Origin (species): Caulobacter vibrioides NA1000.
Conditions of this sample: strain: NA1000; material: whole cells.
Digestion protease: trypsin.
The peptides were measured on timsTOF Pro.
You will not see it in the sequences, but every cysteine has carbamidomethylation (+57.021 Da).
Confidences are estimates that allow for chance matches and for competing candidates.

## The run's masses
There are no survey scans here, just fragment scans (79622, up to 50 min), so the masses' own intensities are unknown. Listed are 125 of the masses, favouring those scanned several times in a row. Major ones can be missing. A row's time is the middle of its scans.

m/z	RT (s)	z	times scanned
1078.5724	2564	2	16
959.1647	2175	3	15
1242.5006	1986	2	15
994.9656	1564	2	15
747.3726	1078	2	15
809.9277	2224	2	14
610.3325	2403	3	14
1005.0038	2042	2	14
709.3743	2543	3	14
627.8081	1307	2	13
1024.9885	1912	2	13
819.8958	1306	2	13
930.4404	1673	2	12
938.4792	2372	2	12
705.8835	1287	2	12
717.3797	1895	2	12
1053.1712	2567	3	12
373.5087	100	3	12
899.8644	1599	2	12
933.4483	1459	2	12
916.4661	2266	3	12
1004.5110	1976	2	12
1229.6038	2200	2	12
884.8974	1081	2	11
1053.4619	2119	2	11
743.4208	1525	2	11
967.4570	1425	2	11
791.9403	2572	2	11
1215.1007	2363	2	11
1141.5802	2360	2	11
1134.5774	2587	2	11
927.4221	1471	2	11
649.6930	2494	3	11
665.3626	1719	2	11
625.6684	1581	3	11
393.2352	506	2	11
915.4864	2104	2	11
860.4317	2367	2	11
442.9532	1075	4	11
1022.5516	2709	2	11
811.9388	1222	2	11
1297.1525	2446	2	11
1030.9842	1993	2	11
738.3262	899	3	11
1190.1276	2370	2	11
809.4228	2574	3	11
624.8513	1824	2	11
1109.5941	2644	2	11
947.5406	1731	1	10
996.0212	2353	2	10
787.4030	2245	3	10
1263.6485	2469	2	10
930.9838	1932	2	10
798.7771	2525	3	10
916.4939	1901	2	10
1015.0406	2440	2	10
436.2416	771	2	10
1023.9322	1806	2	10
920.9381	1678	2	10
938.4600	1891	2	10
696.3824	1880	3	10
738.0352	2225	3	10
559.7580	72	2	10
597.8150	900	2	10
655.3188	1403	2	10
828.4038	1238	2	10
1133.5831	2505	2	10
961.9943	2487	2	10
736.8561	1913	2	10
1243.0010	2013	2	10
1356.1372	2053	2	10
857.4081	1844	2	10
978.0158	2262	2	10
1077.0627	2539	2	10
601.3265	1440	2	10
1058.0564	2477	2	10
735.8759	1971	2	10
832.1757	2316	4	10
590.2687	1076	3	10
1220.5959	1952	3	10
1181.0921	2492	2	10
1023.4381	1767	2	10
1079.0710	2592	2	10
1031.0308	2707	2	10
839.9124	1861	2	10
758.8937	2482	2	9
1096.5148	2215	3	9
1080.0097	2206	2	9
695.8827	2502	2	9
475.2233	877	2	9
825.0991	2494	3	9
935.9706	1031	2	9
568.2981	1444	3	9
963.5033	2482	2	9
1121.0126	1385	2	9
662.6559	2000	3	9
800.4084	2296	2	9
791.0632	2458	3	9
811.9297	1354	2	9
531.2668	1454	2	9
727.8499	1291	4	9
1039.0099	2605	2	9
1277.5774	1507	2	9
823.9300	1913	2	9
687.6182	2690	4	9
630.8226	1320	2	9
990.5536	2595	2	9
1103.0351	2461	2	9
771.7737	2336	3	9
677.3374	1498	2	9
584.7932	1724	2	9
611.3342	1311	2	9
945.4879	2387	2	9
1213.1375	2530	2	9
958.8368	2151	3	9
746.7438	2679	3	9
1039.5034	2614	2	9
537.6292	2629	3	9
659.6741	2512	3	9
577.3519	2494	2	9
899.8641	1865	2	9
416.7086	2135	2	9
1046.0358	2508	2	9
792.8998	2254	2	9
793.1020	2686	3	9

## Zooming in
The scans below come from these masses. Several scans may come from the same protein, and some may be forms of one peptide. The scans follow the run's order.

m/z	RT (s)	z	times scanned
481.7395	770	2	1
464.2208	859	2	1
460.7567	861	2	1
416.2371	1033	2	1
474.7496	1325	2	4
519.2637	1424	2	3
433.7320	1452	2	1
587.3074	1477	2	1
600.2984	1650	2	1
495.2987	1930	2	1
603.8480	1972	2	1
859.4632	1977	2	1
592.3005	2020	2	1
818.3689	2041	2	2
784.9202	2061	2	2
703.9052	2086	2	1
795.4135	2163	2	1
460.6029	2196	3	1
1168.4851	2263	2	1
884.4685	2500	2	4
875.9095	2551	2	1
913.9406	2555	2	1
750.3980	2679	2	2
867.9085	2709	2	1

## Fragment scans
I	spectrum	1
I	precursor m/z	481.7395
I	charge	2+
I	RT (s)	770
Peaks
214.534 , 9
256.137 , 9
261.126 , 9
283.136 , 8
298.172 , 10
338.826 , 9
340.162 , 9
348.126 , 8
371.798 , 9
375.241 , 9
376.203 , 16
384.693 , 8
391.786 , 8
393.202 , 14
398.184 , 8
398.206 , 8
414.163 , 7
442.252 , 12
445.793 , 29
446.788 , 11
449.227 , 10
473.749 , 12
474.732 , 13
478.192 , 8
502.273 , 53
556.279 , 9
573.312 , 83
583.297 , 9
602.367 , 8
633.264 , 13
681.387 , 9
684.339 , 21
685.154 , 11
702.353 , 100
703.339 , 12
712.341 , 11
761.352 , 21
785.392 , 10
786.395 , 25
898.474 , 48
Peak assignments:
502.273: y5
573.312: y6 +A
702.353: y7 +E
261.126: b2 +LM(ox)
556.279: y6-NH3
684.339: y7-H2O
785.392: y8-CH4SO
Putative peptide: LM(ox)EAGAQAR, 90%
Protein: E1-E2 cation pump ATPase fixI (fixI, A0A0H3C6P0)

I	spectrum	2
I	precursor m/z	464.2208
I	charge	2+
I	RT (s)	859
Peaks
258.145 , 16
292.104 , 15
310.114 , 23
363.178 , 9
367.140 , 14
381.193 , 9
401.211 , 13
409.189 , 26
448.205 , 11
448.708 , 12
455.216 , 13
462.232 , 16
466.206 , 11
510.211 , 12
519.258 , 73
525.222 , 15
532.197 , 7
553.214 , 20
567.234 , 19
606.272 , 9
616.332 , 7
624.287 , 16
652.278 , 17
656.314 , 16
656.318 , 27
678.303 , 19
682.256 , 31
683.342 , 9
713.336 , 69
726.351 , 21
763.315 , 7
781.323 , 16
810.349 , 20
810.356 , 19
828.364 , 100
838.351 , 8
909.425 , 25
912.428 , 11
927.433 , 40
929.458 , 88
Peak assignments:
462.232: y3 +WEK
519.258: y4 +G
656.314: y5 +H
713.336: y6 +G
828.364: y7 +D
409.189: b4
466.206: b5 +G
652.278: b6 +W
781.323: b7 +E
258.145: y2-H2O
810.356: y7-H2O
763.315: b7-H2O
624.287: a6
455.216: precursor-H2O++
927.433: precursor
310.114: int DGH
510.211: int HGWE
Putative peptide: VDGHGWEK, 99%
Protein: Copper resistance protein B (CCNA_01016, A0A0H3C699)

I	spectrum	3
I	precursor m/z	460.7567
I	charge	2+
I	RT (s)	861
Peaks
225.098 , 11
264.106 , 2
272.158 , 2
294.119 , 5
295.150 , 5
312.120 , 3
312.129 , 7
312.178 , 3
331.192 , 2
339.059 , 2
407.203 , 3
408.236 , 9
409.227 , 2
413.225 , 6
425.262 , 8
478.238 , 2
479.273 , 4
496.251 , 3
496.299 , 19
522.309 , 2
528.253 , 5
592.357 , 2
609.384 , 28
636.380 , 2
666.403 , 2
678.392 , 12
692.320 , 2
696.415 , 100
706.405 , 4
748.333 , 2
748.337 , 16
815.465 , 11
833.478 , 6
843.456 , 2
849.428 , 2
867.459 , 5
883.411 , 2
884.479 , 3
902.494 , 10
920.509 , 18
Peak assignments:
312.178: y2 +HR
425.262: y3 +L
496.299: y4 +A
609.384: y5 +L
696.415: y6 +S
833.478: y7 +H
225.098: b2 +SH
312.129: b3 +S
496.251: b5 +LA
295.150: y2-NH3
408.236: y3-NH3
479.273: y4-NH3
592.357: y5-NH3
815.465: y7-H2O
294.119: b3-H2O
407.203: b4-H2O
478.238: b5-H2O
920.509: precursor
272.158: int SLA
Putative peptide: SHSLALHR, 99%
Protein: E1-E2 cation pump ATPase fixI (fixI, A0A0H3C6P0)

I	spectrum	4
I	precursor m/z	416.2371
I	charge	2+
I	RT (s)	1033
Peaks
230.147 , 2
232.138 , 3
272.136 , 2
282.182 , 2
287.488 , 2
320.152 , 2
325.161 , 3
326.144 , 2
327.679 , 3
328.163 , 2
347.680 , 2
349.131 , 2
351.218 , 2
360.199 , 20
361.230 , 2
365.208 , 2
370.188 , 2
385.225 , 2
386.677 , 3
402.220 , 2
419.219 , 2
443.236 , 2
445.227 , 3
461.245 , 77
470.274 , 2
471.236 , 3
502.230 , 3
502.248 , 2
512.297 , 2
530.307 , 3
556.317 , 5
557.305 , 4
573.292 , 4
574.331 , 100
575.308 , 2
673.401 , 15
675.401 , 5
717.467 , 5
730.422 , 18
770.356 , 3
Peak assignments:
232.138: y2 +GR
360.199: y3 +Q
461.245: y4 +T
574.331: y5 +L
673.401: y6 +V
730.422: y7 +G
443.236: y4-H2O
556.317: y5-H2O
557.305: y5-NH3
230.147: a3
Putative peptide: TGVLTQGR, 99%
Protein: E1-E2 cation pump ATPase fixI (fixI, A0A0H3C6P0)

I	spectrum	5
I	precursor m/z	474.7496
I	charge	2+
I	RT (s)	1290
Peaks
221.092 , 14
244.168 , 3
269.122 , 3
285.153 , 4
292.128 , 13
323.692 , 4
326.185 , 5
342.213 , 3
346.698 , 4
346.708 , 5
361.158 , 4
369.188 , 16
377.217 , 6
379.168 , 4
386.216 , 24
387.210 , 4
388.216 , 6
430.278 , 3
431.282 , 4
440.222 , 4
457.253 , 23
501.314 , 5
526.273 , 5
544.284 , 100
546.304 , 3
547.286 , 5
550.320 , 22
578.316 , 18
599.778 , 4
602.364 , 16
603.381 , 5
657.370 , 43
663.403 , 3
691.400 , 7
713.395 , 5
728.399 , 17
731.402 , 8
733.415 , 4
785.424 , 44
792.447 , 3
Peak assignments:
386.216: y4
457.253: y5 +A
544.284: y6 +S
657.370: y7 +L
728.399: y8 +A
785.424: y9 +G
221.092: b2 +YG
292.128: b3 +A
369.188: y4-NH3
440.222: y5-NH3
526.273: y6-H2O
387.210: b4-H2O
Putative peptide: YGALSAPGGR, 99%
Protein: histidine kinase (CCNA_03003, A0A0H3CB64)
Another precursor seems to contribute: RHVGQIETAAALR (3+), giving y4 430.278, y5 501.314, b5 578.316, y6 602.364, b6 691.400, y7 731.402

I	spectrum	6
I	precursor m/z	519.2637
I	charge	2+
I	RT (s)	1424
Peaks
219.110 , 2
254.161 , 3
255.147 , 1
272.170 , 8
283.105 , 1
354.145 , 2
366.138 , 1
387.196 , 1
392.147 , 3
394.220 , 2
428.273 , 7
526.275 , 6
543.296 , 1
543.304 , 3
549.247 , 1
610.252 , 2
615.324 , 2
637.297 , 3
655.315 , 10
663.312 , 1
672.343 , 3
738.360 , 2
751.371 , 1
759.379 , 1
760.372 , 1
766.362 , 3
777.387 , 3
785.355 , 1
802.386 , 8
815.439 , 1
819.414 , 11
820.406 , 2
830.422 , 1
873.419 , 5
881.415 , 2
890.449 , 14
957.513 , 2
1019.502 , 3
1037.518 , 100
Peak assignments:
272.170: y2 +PR
428.273: y3 +R
543.304: y4 +D
672.343: y5 +E
819.414: y6 +F
890.449: y7 +A
219.110: b2 +FA
610.252: b5 +FED
766.362: b6 +R
254.161: y2-H2O
255.147: y2-NH3
526.275: y4-NH3
655.315: y5-NH3
802.386: y6-NH3
873.419: y7-NH3
738.360: a6
1037.518: precursor
392.147: int FED
Putative peptide: FAFEDRPR, 99%
Protein: E1-E2 cation pump ATPase fixI (fixI, A0A0H3C6P0)

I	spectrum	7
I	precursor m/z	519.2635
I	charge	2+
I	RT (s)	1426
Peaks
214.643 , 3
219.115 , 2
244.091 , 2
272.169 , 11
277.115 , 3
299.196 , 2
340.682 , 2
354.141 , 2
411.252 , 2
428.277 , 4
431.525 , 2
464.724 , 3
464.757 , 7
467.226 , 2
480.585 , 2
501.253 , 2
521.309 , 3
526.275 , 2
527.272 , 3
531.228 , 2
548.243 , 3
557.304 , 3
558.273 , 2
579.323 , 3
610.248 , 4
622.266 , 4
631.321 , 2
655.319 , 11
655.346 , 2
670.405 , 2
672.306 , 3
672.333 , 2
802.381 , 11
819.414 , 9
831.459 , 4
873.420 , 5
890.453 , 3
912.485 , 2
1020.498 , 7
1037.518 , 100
The same precursor as scan 6 and at about the same time. Recurring here: that scan's b2, b5, y2, y3, y5, y6 and y7.
Peak assignments:
272.169: y2 +PR
428.277: y3 +R
672.333: y5 +ED
819.414: y6 +F
890.453: y7 +A
219.115: b2 +FA
610.248: b5 +FED
411.252: y3-NH3
526.275: y4-NH3
655.319: y5-NH3
802.381: y6-NH3
873.420: y7-NH3
1037.518: precursor
Putative peptide: FAFEDRPR, 99%
Protein: E1-E2 cation pump ATPase fixI (fixI, A0A0H3C6P0)

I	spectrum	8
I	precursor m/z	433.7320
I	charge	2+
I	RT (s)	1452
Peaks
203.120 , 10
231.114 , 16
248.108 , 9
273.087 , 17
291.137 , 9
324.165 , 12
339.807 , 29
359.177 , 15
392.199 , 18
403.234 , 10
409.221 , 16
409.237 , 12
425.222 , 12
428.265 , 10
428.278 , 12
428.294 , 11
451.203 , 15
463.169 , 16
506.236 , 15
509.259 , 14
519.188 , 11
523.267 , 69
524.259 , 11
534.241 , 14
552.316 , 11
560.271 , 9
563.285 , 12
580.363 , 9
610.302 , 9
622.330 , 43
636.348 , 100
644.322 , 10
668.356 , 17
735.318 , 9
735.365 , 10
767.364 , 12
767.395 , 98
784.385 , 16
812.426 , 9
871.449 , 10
Peak assignments:
409.221: y3 +YAR
523.267: y4 +N
636.348: y5 +I
767.395: y6 +M
231.114: b2 +VM
392.199: y3-NH3
506.236: y4-NH3
203.120: a2
425.222: precursor-NH3++
359.177: int MIN
Putative peptide: VMINYAR, 99%
Protein: Delta 3,5-delta2,4-dienoyl-CoA isomerase (CCNA_00358, A0A0H3C541)

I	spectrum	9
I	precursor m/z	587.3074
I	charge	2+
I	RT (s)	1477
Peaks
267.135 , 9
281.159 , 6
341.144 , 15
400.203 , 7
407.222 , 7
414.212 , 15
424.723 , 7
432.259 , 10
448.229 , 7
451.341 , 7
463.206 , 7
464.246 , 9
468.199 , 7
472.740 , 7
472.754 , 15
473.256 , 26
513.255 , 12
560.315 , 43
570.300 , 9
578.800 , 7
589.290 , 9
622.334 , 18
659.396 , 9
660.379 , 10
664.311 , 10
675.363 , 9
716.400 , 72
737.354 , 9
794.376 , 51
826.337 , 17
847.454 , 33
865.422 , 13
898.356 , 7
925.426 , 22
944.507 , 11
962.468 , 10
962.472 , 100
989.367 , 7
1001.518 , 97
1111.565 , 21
Peak assignments:
432.259: y4
560.315: y5 +Q
659.396: y6 +V
716.400: y7 +G
847.454: y8 +M
944.507: y9 +P
472.754: y9++
1001.518: y10 +G
464.246: y9-NH3++
578.800: precursor-NH3++
513.255: int PMGVQ
Putative peptide: TAGPMGVQSAVR, 99%
Protein: GNAT family N-acetyltransferase (CCNA_02239, A0A0H3C9C0)

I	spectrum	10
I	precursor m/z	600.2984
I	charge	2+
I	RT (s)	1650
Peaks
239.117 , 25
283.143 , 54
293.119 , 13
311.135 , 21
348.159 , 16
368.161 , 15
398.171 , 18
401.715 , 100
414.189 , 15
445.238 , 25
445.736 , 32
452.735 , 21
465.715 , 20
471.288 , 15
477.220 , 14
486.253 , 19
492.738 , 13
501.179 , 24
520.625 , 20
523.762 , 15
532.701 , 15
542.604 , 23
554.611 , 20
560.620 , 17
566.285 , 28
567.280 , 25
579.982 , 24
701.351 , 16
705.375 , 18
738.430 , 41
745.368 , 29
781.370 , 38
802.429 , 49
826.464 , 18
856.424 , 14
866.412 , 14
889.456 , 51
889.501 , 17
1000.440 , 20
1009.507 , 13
Peak assignments:
705.375: y7
802.429: y8 +P
401.715: y8++
889.456: y9 +S
445.238: y9++
311.135: b2 +FY
398.171: b3 +S
738.430: y8-CH4SO
477.220: b4-H2O
283.143: a2
348.159: int YSP
Putative peptide: FYSPAVM(ox)AAAR, 90%
Protein: Copper resistance protein B (CCNA_01016, A0A0H3C699)

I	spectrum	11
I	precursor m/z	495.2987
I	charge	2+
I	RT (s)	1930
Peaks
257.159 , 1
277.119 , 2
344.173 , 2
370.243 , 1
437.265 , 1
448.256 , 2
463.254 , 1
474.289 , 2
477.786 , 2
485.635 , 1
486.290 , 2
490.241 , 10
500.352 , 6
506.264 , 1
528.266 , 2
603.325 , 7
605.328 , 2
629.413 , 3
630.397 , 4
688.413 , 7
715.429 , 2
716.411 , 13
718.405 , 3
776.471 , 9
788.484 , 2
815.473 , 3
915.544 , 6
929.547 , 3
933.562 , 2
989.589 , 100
Peak assignments:
500.352: y4
776.471: y6 +FE
490.241: b4
603.325: b5 +L
716.411: b6 +L
815.473: b7 +V
257.159: y2-NH3
370.243: y3-NH3
915.544: y7-NH3
344.173: b3-NH3
688.413: a6
486.290: precursor-H2O++
989.589: precursor
Putative peptide: GRFELLVR, 99%
Protein: E1-E2 cation pump ATPase fixI (fixI, A0A0H3C6P0)

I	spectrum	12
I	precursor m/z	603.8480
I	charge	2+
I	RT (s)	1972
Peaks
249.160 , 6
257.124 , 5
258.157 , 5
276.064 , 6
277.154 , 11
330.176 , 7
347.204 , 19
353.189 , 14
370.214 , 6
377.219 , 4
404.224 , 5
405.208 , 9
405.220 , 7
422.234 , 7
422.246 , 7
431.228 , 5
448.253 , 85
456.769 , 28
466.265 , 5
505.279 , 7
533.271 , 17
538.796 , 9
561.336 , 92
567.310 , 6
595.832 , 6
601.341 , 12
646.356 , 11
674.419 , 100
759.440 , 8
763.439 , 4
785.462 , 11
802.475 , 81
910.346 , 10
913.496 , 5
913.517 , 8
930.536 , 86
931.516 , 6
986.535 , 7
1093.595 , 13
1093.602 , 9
Peak assignments:
347.204: y3 +TAR
448.253: y4 +T
561.336: y5 +L
674.419: y6 +L
802.475: y7 +Q
930.536: y8 +Q
1093.602: y9 +Y
277.154: b2 +LY
405.208: b3 +Q
533.271: b4 +Q
646.356: b5 +L
759.440: b6 +L
330.176: y3-NH3
431.228: y4-NH3
913.517: y8-NH3
456.769: y8-H2O++
538.796: y9-NH3++
249.160: a2
377.219: a3
505.279: a4
257.124: int QQ
Putative peptide: LYQQLLTTAR, 99%
Protein: histidine kinase (CCNA_03003, A0A0H3CB64)

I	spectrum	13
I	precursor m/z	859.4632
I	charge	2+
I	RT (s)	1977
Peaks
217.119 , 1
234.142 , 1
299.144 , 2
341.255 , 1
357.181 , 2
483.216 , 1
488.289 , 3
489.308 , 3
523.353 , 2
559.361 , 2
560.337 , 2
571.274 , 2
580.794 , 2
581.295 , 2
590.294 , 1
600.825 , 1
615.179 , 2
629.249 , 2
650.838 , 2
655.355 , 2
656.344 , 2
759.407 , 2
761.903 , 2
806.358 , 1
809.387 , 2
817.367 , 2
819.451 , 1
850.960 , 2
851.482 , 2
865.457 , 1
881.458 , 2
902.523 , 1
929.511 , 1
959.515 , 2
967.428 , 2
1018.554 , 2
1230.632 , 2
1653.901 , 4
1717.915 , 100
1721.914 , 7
Peak assignments:
234.142: y2 +SK
489.308: y5 +AAL
560.337: y6 +A
959.515: y10
1230.632: y13 +VGD
341.255: b3 +KVL
488.289: b4 +M(ox)
759.407: b7 +VGD
929.511: b9 +GL
650.838: b13++
217.119: y2-NH3
1717.915: precursor
Putative peptide: KVLM(ox)VGDGLNDAAALSK, 90%
Protein: E1-E2 cation pump ATPase fixI (fixI, A0A0H3C6P0)

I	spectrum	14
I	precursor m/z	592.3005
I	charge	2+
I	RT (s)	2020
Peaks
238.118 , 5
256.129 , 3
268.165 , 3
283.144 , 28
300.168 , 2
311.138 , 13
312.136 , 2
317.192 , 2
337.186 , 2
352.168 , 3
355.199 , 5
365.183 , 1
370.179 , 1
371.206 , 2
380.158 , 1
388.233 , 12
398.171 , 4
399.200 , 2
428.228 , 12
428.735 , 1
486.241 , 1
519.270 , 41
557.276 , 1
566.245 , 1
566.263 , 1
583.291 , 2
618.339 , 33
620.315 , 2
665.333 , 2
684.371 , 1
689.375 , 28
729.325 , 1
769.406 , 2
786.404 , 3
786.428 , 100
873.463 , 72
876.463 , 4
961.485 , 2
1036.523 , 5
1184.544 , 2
Relative to scan 10, this peptide measures about 16.00 Da lighter. Shared peaks include scan 10's b2 and b3. Moved by the same mass: scan 10's y7 to 689.375, y8 to 786.428, y9 to 873.463.
Peak assignments:
317.192: y3 +AAR
388.233: y4 +A
519.270: y5 +M
618.339: y6 +V
689.375: y7 +A
786.428: y8 +P
873.463: y9 +S
1036.523: y10 +Y
311.138: b2 +FY
398.171: b3 +S
566.263: b5 +PA
665.333: b6 +V
300.168: y3-NH3
371.206: y4-NH3
769.406: y8-NH3
428.228: y9-H2O++
380.158: b3-H2O
283.144: a2
370.179: a3
583.291: precursor-H2O++
238.118: int SPA-H2O
256.129: int SPA
268.165: int PAV
355.199: int SPAV
Putative peptide: FYSPAVMAAAR, 99%
Protein: Copper resistance protein B (CCNA_01016, A0A0H3C699)

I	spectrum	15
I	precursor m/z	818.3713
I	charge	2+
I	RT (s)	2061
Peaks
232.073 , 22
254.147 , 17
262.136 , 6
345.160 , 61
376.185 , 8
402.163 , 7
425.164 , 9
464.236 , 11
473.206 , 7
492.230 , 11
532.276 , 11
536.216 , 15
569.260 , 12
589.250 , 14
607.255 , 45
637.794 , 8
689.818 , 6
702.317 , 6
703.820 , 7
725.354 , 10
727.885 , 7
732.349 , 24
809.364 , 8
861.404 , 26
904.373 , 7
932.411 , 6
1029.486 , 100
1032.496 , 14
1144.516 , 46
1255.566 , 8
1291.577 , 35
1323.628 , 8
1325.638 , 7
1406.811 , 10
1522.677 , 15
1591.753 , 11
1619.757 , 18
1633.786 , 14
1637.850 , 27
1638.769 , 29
Peak assignments:
262.136: y2 +DK
532.276: y5 +AAQ
732.349: y7 +AE
861.404: y8 +E
1029.486: y10 +PA
1144.516: y11 +D
1291.577: y12 +F
232.073: b2 +AC
345.160: b3 +L
492.230: b4 +F
607.255: b5 +D
904.373: b8 +PAE
589.250: b5-H2O
464.236: a4
809.364: precursor-H2O++
376.185: int LFD
536.216: int CLFD
569.260: int PAEAEA
Putative peptide: ACLFDPAEAEAAQDK, 99%
Protein: E1-E2 cation pump ATPase fixI (fixI, A0A0H3C6P0)

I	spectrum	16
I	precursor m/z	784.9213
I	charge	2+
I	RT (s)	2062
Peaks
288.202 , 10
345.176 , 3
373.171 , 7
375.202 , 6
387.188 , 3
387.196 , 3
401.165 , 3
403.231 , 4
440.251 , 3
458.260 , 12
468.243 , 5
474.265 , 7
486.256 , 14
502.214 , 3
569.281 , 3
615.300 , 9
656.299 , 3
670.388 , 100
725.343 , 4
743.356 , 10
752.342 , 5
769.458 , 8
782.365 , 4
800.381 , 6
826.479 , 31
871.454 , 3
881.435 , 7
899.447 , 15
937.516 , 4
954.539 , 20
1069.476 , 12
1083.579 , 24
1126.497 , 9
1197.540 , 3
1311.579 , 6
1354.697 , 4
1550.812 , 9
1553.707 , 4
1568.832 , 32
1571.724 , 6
Peak assignments:
288.202: y2 +IR
403.231: y3 +D
474.265: y4 +A
670.388: y6 +PV
769.458: y7 +V
826.479: y8 +G
954.539: y9 +Q
1083.579: y10 +E
1354.697: y13 +DGV
387.188: b4
486.256: b5 +V
615.300: b6 +E
743.356: b7 +Q
800.381: b8 +G
899.447: b9 +V
937.516: y9-NH3
468.243: b5-H2O
725.343: b7-H2O
782.365: b8-H2O
881.435: b9-H2O
458.260: a5
871.454: a9
1568.832: precursor
373.171: int TDGV
401.165: int DGVE
Putative peptide: LTDGVEQGVPVADIR, 99%
Protein: E1-E2 cation pump ATPase fixI (fixI, A0A0H3C6P0)

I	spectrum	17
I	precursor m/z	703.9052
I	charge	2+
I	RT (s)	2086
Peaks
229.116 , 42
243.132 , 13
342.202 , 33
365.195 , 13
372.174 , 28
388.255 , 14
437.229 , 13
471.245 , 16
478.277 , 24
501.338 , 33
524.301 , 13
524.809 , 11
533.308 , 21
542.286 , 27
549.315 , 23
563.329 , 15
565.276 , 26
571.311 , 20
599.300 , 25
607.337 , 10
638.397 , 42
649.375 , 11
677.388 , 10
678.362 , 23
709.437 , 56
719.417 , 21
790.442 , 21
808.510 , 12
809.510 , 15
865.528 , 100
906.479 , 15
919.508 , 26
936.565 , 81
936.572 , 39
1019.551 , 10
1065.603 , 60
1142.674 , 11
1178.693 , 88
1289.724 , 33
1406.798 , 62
Peak assignments:
388.255: y3 +QLK
501.338: y4 +I
638.397: y5 +H
709.437: y6 +A
808.510: y7 +V
865.528: y8 +G
936.565: y9 +A
1065.603: y10 +E
533.308: y10++
1178.693: y11 +I
229.116: b2 +VE
342.202: b3 +I
471.245: b4 +E
542.286: b5 +A
599.300: b6 +G
906.479: b9 +VAH
1019.551: b10 +I
524.301: y10-H2O++
1289.724: y12-H2O
571.311: a6
1406.798: precursor
243.132: int EI
365.195: int GVAH
372.174: int EIE
Putative peptide: VEIEAGVAHIQLK, 99%
Protein: Delta 3,5-delta2,4-dienoyl-CoA isomerase (CCNA_00358, A0A0H3C541)

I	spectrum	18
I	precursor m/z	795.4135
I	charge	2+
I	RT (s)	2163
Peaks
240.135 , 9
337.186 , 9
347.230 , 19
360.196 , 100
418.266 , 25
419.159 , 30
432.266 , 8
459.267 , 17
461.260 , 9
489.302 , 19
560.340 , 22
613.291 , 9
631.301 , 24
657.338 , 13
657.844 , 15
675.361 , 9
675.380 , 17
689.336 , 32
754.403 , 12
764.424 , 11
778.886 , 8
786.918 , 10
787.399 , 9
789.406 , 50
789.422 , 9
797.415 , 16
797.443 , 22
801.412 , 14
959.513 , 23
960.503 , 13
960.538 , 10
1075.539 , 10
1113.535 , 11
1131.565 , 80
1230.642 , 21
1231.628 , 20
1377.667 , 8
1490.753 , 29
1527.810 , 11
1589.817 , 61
Against scan 13, this peptide measures about 128.10 Da lighter. The peaks in common include scan 13's y5, y6, y10 and y13. Shifted by that mass: scan 13's b4 to 360.196 (b3 here), b9 to 801.412 (b8 here).
Peak assignments:
347.230: y3 +LSK
418.266: y4 +A
489.302: y5 +A
560.340: y6 +A
675.361: y7 +D
789.406: y8 +N
959.513: y10 +GL
1131.565: y12 +GD
1230.642: y13 +V
1377.667: y14 +M(ox)
689.336: y14++
1490.753: y15 +L
360.196: b3 +VLM(ox)
459.267: b4 +V
801.412: b8
657.338: y14-CH4SO++
1589.817: precursor
419.159: int M(ox)VGD
657.844: y14-CH4SO++ isotope
Putative peptide: VLM(ox)VGDGLNDAAALSK, 99%
Protein: E1-E2 cation pump ATPase fixI (fixI, A0A0H3C6P0)

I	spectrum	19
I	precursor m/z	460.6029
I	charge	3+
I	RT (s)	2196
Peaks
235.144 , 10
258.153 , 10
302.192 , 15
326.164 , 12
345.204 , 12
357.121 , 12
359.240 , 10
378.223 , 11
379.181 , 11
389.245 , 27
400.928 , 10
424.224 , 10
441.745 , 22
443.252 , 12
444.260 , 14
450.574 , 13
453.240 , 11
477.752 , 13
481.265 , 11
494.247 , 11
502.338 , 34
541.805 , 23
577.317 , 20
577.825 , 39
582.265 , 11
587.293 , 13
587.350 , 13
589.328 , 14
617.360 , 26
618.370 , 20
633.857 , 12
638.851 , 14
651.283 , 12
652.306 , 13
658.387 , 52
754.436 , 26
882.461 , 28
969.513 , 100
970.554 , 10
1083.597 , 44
Peak assignments:
389.245: y3 +LTR
502.338: y4 +L
617.360: y5 +D
441.745: y8++ +GAH
969.513: y9 +S
541.805: y10++ +L
577.317: y11++ +A
633.857: y12++ +I
258.153: y2-H2O
443.252: int DLLT
Putative peptide: LIALSGAHDLLTR, 99%
Protein: histidine kinase (CCNA_03003, A0A0H3CB64)

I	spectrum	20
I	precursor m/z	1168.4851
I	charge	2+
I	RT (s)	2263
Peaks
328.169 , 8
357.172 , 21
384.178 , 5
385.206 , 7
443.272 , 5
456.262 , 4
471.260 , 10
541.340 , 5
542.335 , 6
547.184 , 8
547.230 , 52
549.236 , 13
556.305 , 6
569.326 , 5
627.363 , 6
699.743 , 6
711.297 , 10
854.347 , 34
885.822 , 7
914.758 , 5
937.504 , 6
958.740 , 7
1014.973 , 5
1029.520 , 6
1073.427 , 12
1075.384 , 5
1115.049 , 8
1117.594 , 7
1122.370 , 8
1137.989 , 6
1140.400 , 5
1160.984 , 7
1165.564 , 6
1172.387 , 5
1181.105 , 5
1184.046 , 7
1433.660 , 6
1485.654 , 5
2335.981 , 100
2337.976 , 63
Peak assignments:
547.230: y4
854.347: y7 +SGY
357.172: b4
569.326: b6 +LV
Putative peptide: GIDALVGGM(ox)CETDFSGYPDCR, 60%
Protein: 7-cyano-7-deazaguanine synthase (queC, B8H3X3), if the peptide is right

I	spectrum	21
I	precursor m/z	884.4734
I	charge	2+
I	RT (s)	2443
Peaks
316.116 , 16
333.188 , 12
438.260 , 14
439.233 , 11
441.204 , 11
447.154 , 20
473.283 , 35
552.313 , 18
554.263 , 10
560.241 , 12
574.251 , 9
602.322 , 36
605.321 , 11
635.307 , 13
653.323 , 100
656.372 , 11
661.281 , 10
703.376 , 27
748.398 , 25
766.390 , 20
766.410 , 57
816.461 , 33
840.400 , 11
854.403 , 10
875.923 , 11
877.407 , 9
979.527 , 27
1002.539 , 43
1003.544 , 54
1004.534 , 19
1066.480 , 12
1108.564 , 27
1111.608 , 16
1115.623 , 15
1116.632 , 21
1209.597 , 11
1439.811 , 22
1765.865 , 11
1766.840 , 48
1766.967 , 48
Peak assignments:
333.188: y3 +GTR
1002.539: y10
1115.623: y11 +I
1439.811: y14 +PQV
554.263: b6
653.323: b7 +V
766.410: b8 +I
748.398: b8-H2O
1003.544: y10 isotope
1116.632: y11 isotope
Putative peptide: DVGGPQVIPPASLGFGTR, 90%
Protein: histidine kinase (CCNA_03003, A0A0H3CB64)
Another precursor seems to contribute: MAEDLTEYLTEQGIR (2+), giving b4 447.154, y4 473.283, b5 560.241, y6 703.376, y7 816.461, y8 979.527, b9 1066.480, y9 1108.564

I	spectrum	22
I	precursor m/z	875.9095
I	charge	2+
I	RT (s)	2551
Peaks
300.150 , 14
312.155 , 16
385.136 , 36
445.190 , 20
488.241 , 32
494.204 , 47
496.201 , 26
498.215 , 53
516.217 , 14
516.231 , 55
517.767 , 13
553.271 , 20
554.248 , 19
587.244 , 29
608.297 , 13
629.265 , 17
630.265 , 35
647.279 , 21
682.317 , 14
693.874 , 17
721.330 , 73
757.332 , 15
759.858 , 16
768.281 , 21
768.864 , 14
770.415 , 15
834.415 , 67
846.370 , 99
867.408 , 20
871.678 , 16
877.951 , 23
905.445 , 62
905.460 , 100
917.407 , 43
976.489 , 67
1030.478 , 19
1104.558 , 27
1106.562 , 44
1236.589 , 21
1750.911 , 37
Peak assignments:
494.204: y4
721.330: y6 +NL
834.415: y7 +L
905.445: y8 +A
976.489: y9 +A
1104.558: y10 +Q
445.190: b4
516.231: b5 +A
647.279: b6 +M
846.370: b8 +QA
917.407: b9 +A
1030.478: b10 +L
770.415: y7-CH4SO
312.155: b3-H2O
498.215: b5-H2O
629.265: b6-H2O
757.332: b7-H2O
867.408: precursor-NH3++
Putative peptide: DTLDAMQAALNLGM(ox)DR, 99%
Protein: 7-cyano-7-deazaguanine synthase (queC, B8H3X3)

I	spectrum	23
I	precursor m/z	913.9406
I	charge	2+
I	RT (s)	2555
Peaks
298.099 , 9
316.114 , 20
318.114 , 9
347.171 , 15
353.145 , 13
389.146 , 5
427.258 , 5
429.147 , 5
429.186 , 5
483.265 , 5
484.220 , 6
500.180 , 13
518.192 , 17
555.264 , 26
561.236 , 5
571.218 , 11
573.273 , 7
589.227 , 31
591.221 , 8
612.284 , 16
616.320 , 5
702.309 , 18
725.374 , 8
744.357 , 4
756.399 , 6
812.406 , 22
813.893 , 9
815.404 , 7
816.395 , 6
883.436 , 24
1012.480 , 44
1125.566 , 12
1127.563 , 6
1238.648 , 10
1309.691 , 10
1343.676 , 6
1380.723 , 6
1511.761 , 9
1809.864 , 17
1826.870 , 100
Peak assignments:
347.171: y3 +GDR
484.220: y4 +H
555.264: y5 +A
612.284: y6 +G
725.374: y7 +L
812.406: y8 +S
883.436: y9 +A
1012.480: y10 +E
1125.566: y11 +I
1238.648: y12 +L
1309.691: y13 +A
1380.723: y14 +A
1511.761: y15 +M
813.893: y16++ +D
316.114: b3 +EAD
518.192: b5 +MA
589.227: b6 +A
702.309: b7 +L
815.404: b8 +I
298.099: b3-H2O
429.147: b4-H2O
500.180: b5-H2O
571.218: b6-H2O
561.236: a6
1826.870: precursor
318.114: int ADM
389.146: int ADMA
427.258: int ALIE
Putative peptide: EADMAALIEASLGAHGDR, 99%
Protein: histidine kinase (CCNA_03003, A0A0H3CB64)

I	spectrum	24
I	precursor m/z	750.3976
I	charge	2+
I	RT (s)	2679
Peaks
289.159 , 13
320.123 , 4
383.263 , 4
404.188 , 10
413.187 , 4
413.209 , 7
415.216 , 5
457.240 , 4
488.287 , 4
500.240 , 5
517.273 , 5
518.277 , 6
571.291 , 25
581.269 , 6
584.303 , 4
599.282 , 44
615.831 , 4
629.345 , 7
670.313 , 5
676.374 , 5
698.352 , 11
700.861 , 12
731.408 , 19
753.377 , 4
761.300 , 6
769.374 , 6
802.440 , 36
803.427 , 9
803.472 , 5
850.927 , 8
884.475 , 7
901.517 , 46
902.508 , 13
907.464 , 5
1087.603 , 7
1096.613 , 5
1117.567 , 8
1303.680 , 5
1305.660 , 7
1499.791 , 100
Peak assignments:
289.159: y2 +NR
404.188: y3 +D
517.273: y4 +L
731.408: y6 +TL
802.440: y7 +A
901.517: y8 +V
1087.603: y9 +W
1303.680: y11 +DT
700.861: y12++ +P
413.209: b4
599.282: b5 +W
698.352: b6 +V
769.374: b7 +A
1096.613: b10 +TLL
500.240: y4-NH3
884.475: y8-NH3
581.269: b5-H2O
571.291: a5
1499.791: precursor
Putative peptide: VPDTWVATLLDNR, 99%
Protein: histidine kinase (CCNA_03003, A0A0H3CB64)

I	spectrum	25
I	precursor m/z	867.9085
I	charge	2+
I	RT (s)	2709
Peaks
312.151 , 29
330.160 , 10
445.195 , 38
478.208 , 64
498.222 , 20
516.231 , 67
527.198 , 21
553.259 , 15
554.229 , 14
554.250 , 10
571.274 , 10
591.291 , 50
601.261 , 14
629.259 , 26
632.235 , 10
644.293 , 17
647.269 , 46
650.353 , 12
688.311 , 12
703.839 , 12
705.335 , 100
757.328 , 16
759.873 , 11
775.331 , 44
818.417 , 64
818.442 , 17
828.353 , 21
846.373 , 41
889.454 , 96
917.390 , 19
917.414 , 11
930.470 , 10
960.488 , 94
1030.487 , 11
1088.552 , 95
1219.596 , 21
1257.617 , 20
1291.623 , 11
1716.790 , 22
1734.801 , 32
Relative to scan 22, the neutral mass is about 16.00 Da lighter. The peaks in common include that scan's b4, b5, b6, b8, b9 and b10. Moved by the same mass: that scan's y4 to 478.208, y6 to 705.335, y7 to 818.417, y8 to 889.454, y9 to 960.488.
Peak assignments:
478.208: y4
591.291: y5 +L
705.335: y6 +N
818.417: y7 +L
889.454: y8 +A
960.488: y9 +A
1088.552: y10 +Q
1219.596: y11 +M
759.873: y14++ +LDA
445.195: b4
516.231: b5 +A
647.269: b6 +M
775.331: b7 +Q
846.373: b8 +A
917.414: b9 +A
1030.487: b10 +L
1257.617: b12 +NL
688.311: y6-NH3
312.151: b3-H2O
498.222: b5-H2O
629.259: b6-H2O
757.328: b7-H2O
828.353: b8-H2O
Putative peptide: DTLDAMQAALNLGMDR, 99%
Protein: 7-cyano-7-deazaguanine synthase (queC, B8H3X3)

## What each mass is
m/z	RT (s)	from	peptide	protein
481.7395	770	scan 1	LM(ox)EAGAQAR	fixI
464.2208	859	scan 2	VDGHGWEK	Copper resistance protein B (A0A0H3C699)
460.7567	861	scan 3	SHSLALHR	fixI
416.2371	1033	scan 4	TGVLTQGR	fixI
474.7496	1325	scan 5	YGALSAPGGR	histidine kinase (A0A0H3CB64)
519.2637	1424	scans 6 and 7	FAFEDRPR	fixI
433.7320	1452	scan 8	VMINYAR	Delta 3,5-delta2,4-dienoyl-CoA isomerase (A0A0H3C541)
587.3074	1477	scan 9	TAGPMGVQSAVR	GNAT family N-acetyltransferase (A0A0H3C9C0)
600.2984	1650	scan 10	FYSPAVM(ox)AAAR	Copper resistance protein B (A0A0H3C699)
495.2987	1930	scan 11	GRFELLVR	fixI
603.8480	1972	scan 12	LYQQLLTTAR	histidine kinase (A0A0H3CB64)
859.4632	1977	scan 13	KVLM(ox)VGDGLNDAAALSK	fixI
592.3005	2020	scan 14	FYSPAVMAAAR	Copper resistance protein B (A0A0H3C699)
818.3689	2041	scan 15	ACLFDPAEAEAAQDK	fixI
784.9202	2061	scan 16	LTDGVEQGVPVADIR	fixI
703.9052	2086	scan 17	VEIEAGVAHIQLK	Delta 3,5-delta2,4-dienoyl-CoA isomerase (A0A0H3C541)
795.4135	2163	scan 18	VLM(ox)VGDGLNDAAALSK	fixI
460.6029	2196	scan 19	LIALSGAHDLLTR	histidine kinase (A0A0H3CB64)
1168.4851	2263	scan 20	GIDALVGGM(ox)CETDFSGYPDCR (uncertain)	queC, if the peptide is right
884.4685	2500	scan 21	DVGGPQVIPPASLGFGTR	histidine kinase (A0A0H3CB64)
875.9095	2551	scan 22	DTLDAMQAALNLGM(ox)DR	queC
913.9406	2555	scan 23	EADMAALIEASLGAHGDR	histidine kinase (A0A0H3CB64)
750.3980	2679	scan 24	VPDTWVATLLDNR	histidine kinase (A0A0H3CB64)
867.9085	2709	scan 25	DTLDAMQAALNLGMDR	queC

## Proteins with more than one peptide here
- Scans 1, 3, 4, 6, 7, 11, 13, 15, 16 and 18: 9 peptides of E1-E2 cation pump ATPase fixI (fixI, A0A0H3C6P0). These scans cover residues 2-9, 23-30, 88-102, 249-263, 339-347, 444-451, 542-549 and 611-627 of its 724 residues.
- Scans 2, 10 and 14: 2 peptides of Copper resistance protein B (CCNA_01016, A0A0H3C699). These scans cover residues 88-98 and 153-160 of its 302 residues.
- Scans 5, 12, 19, 21, 23 and 24: 6 peptides of histidine kinase (CCNA_03003, A0A0H3CB64). These scans cover residues 52-61, 198-210, 403-415, 420-437, 469-478 and 498-515 of its 556 residues.
- Scans 8 and 17: 2 peptides of Delta 3,5-delta2,4-dienoyl-CoA isomerase (CCNA_00358, A0A0H3C541). These scans cover residues 14-26 and 231-237 of its 286 residues.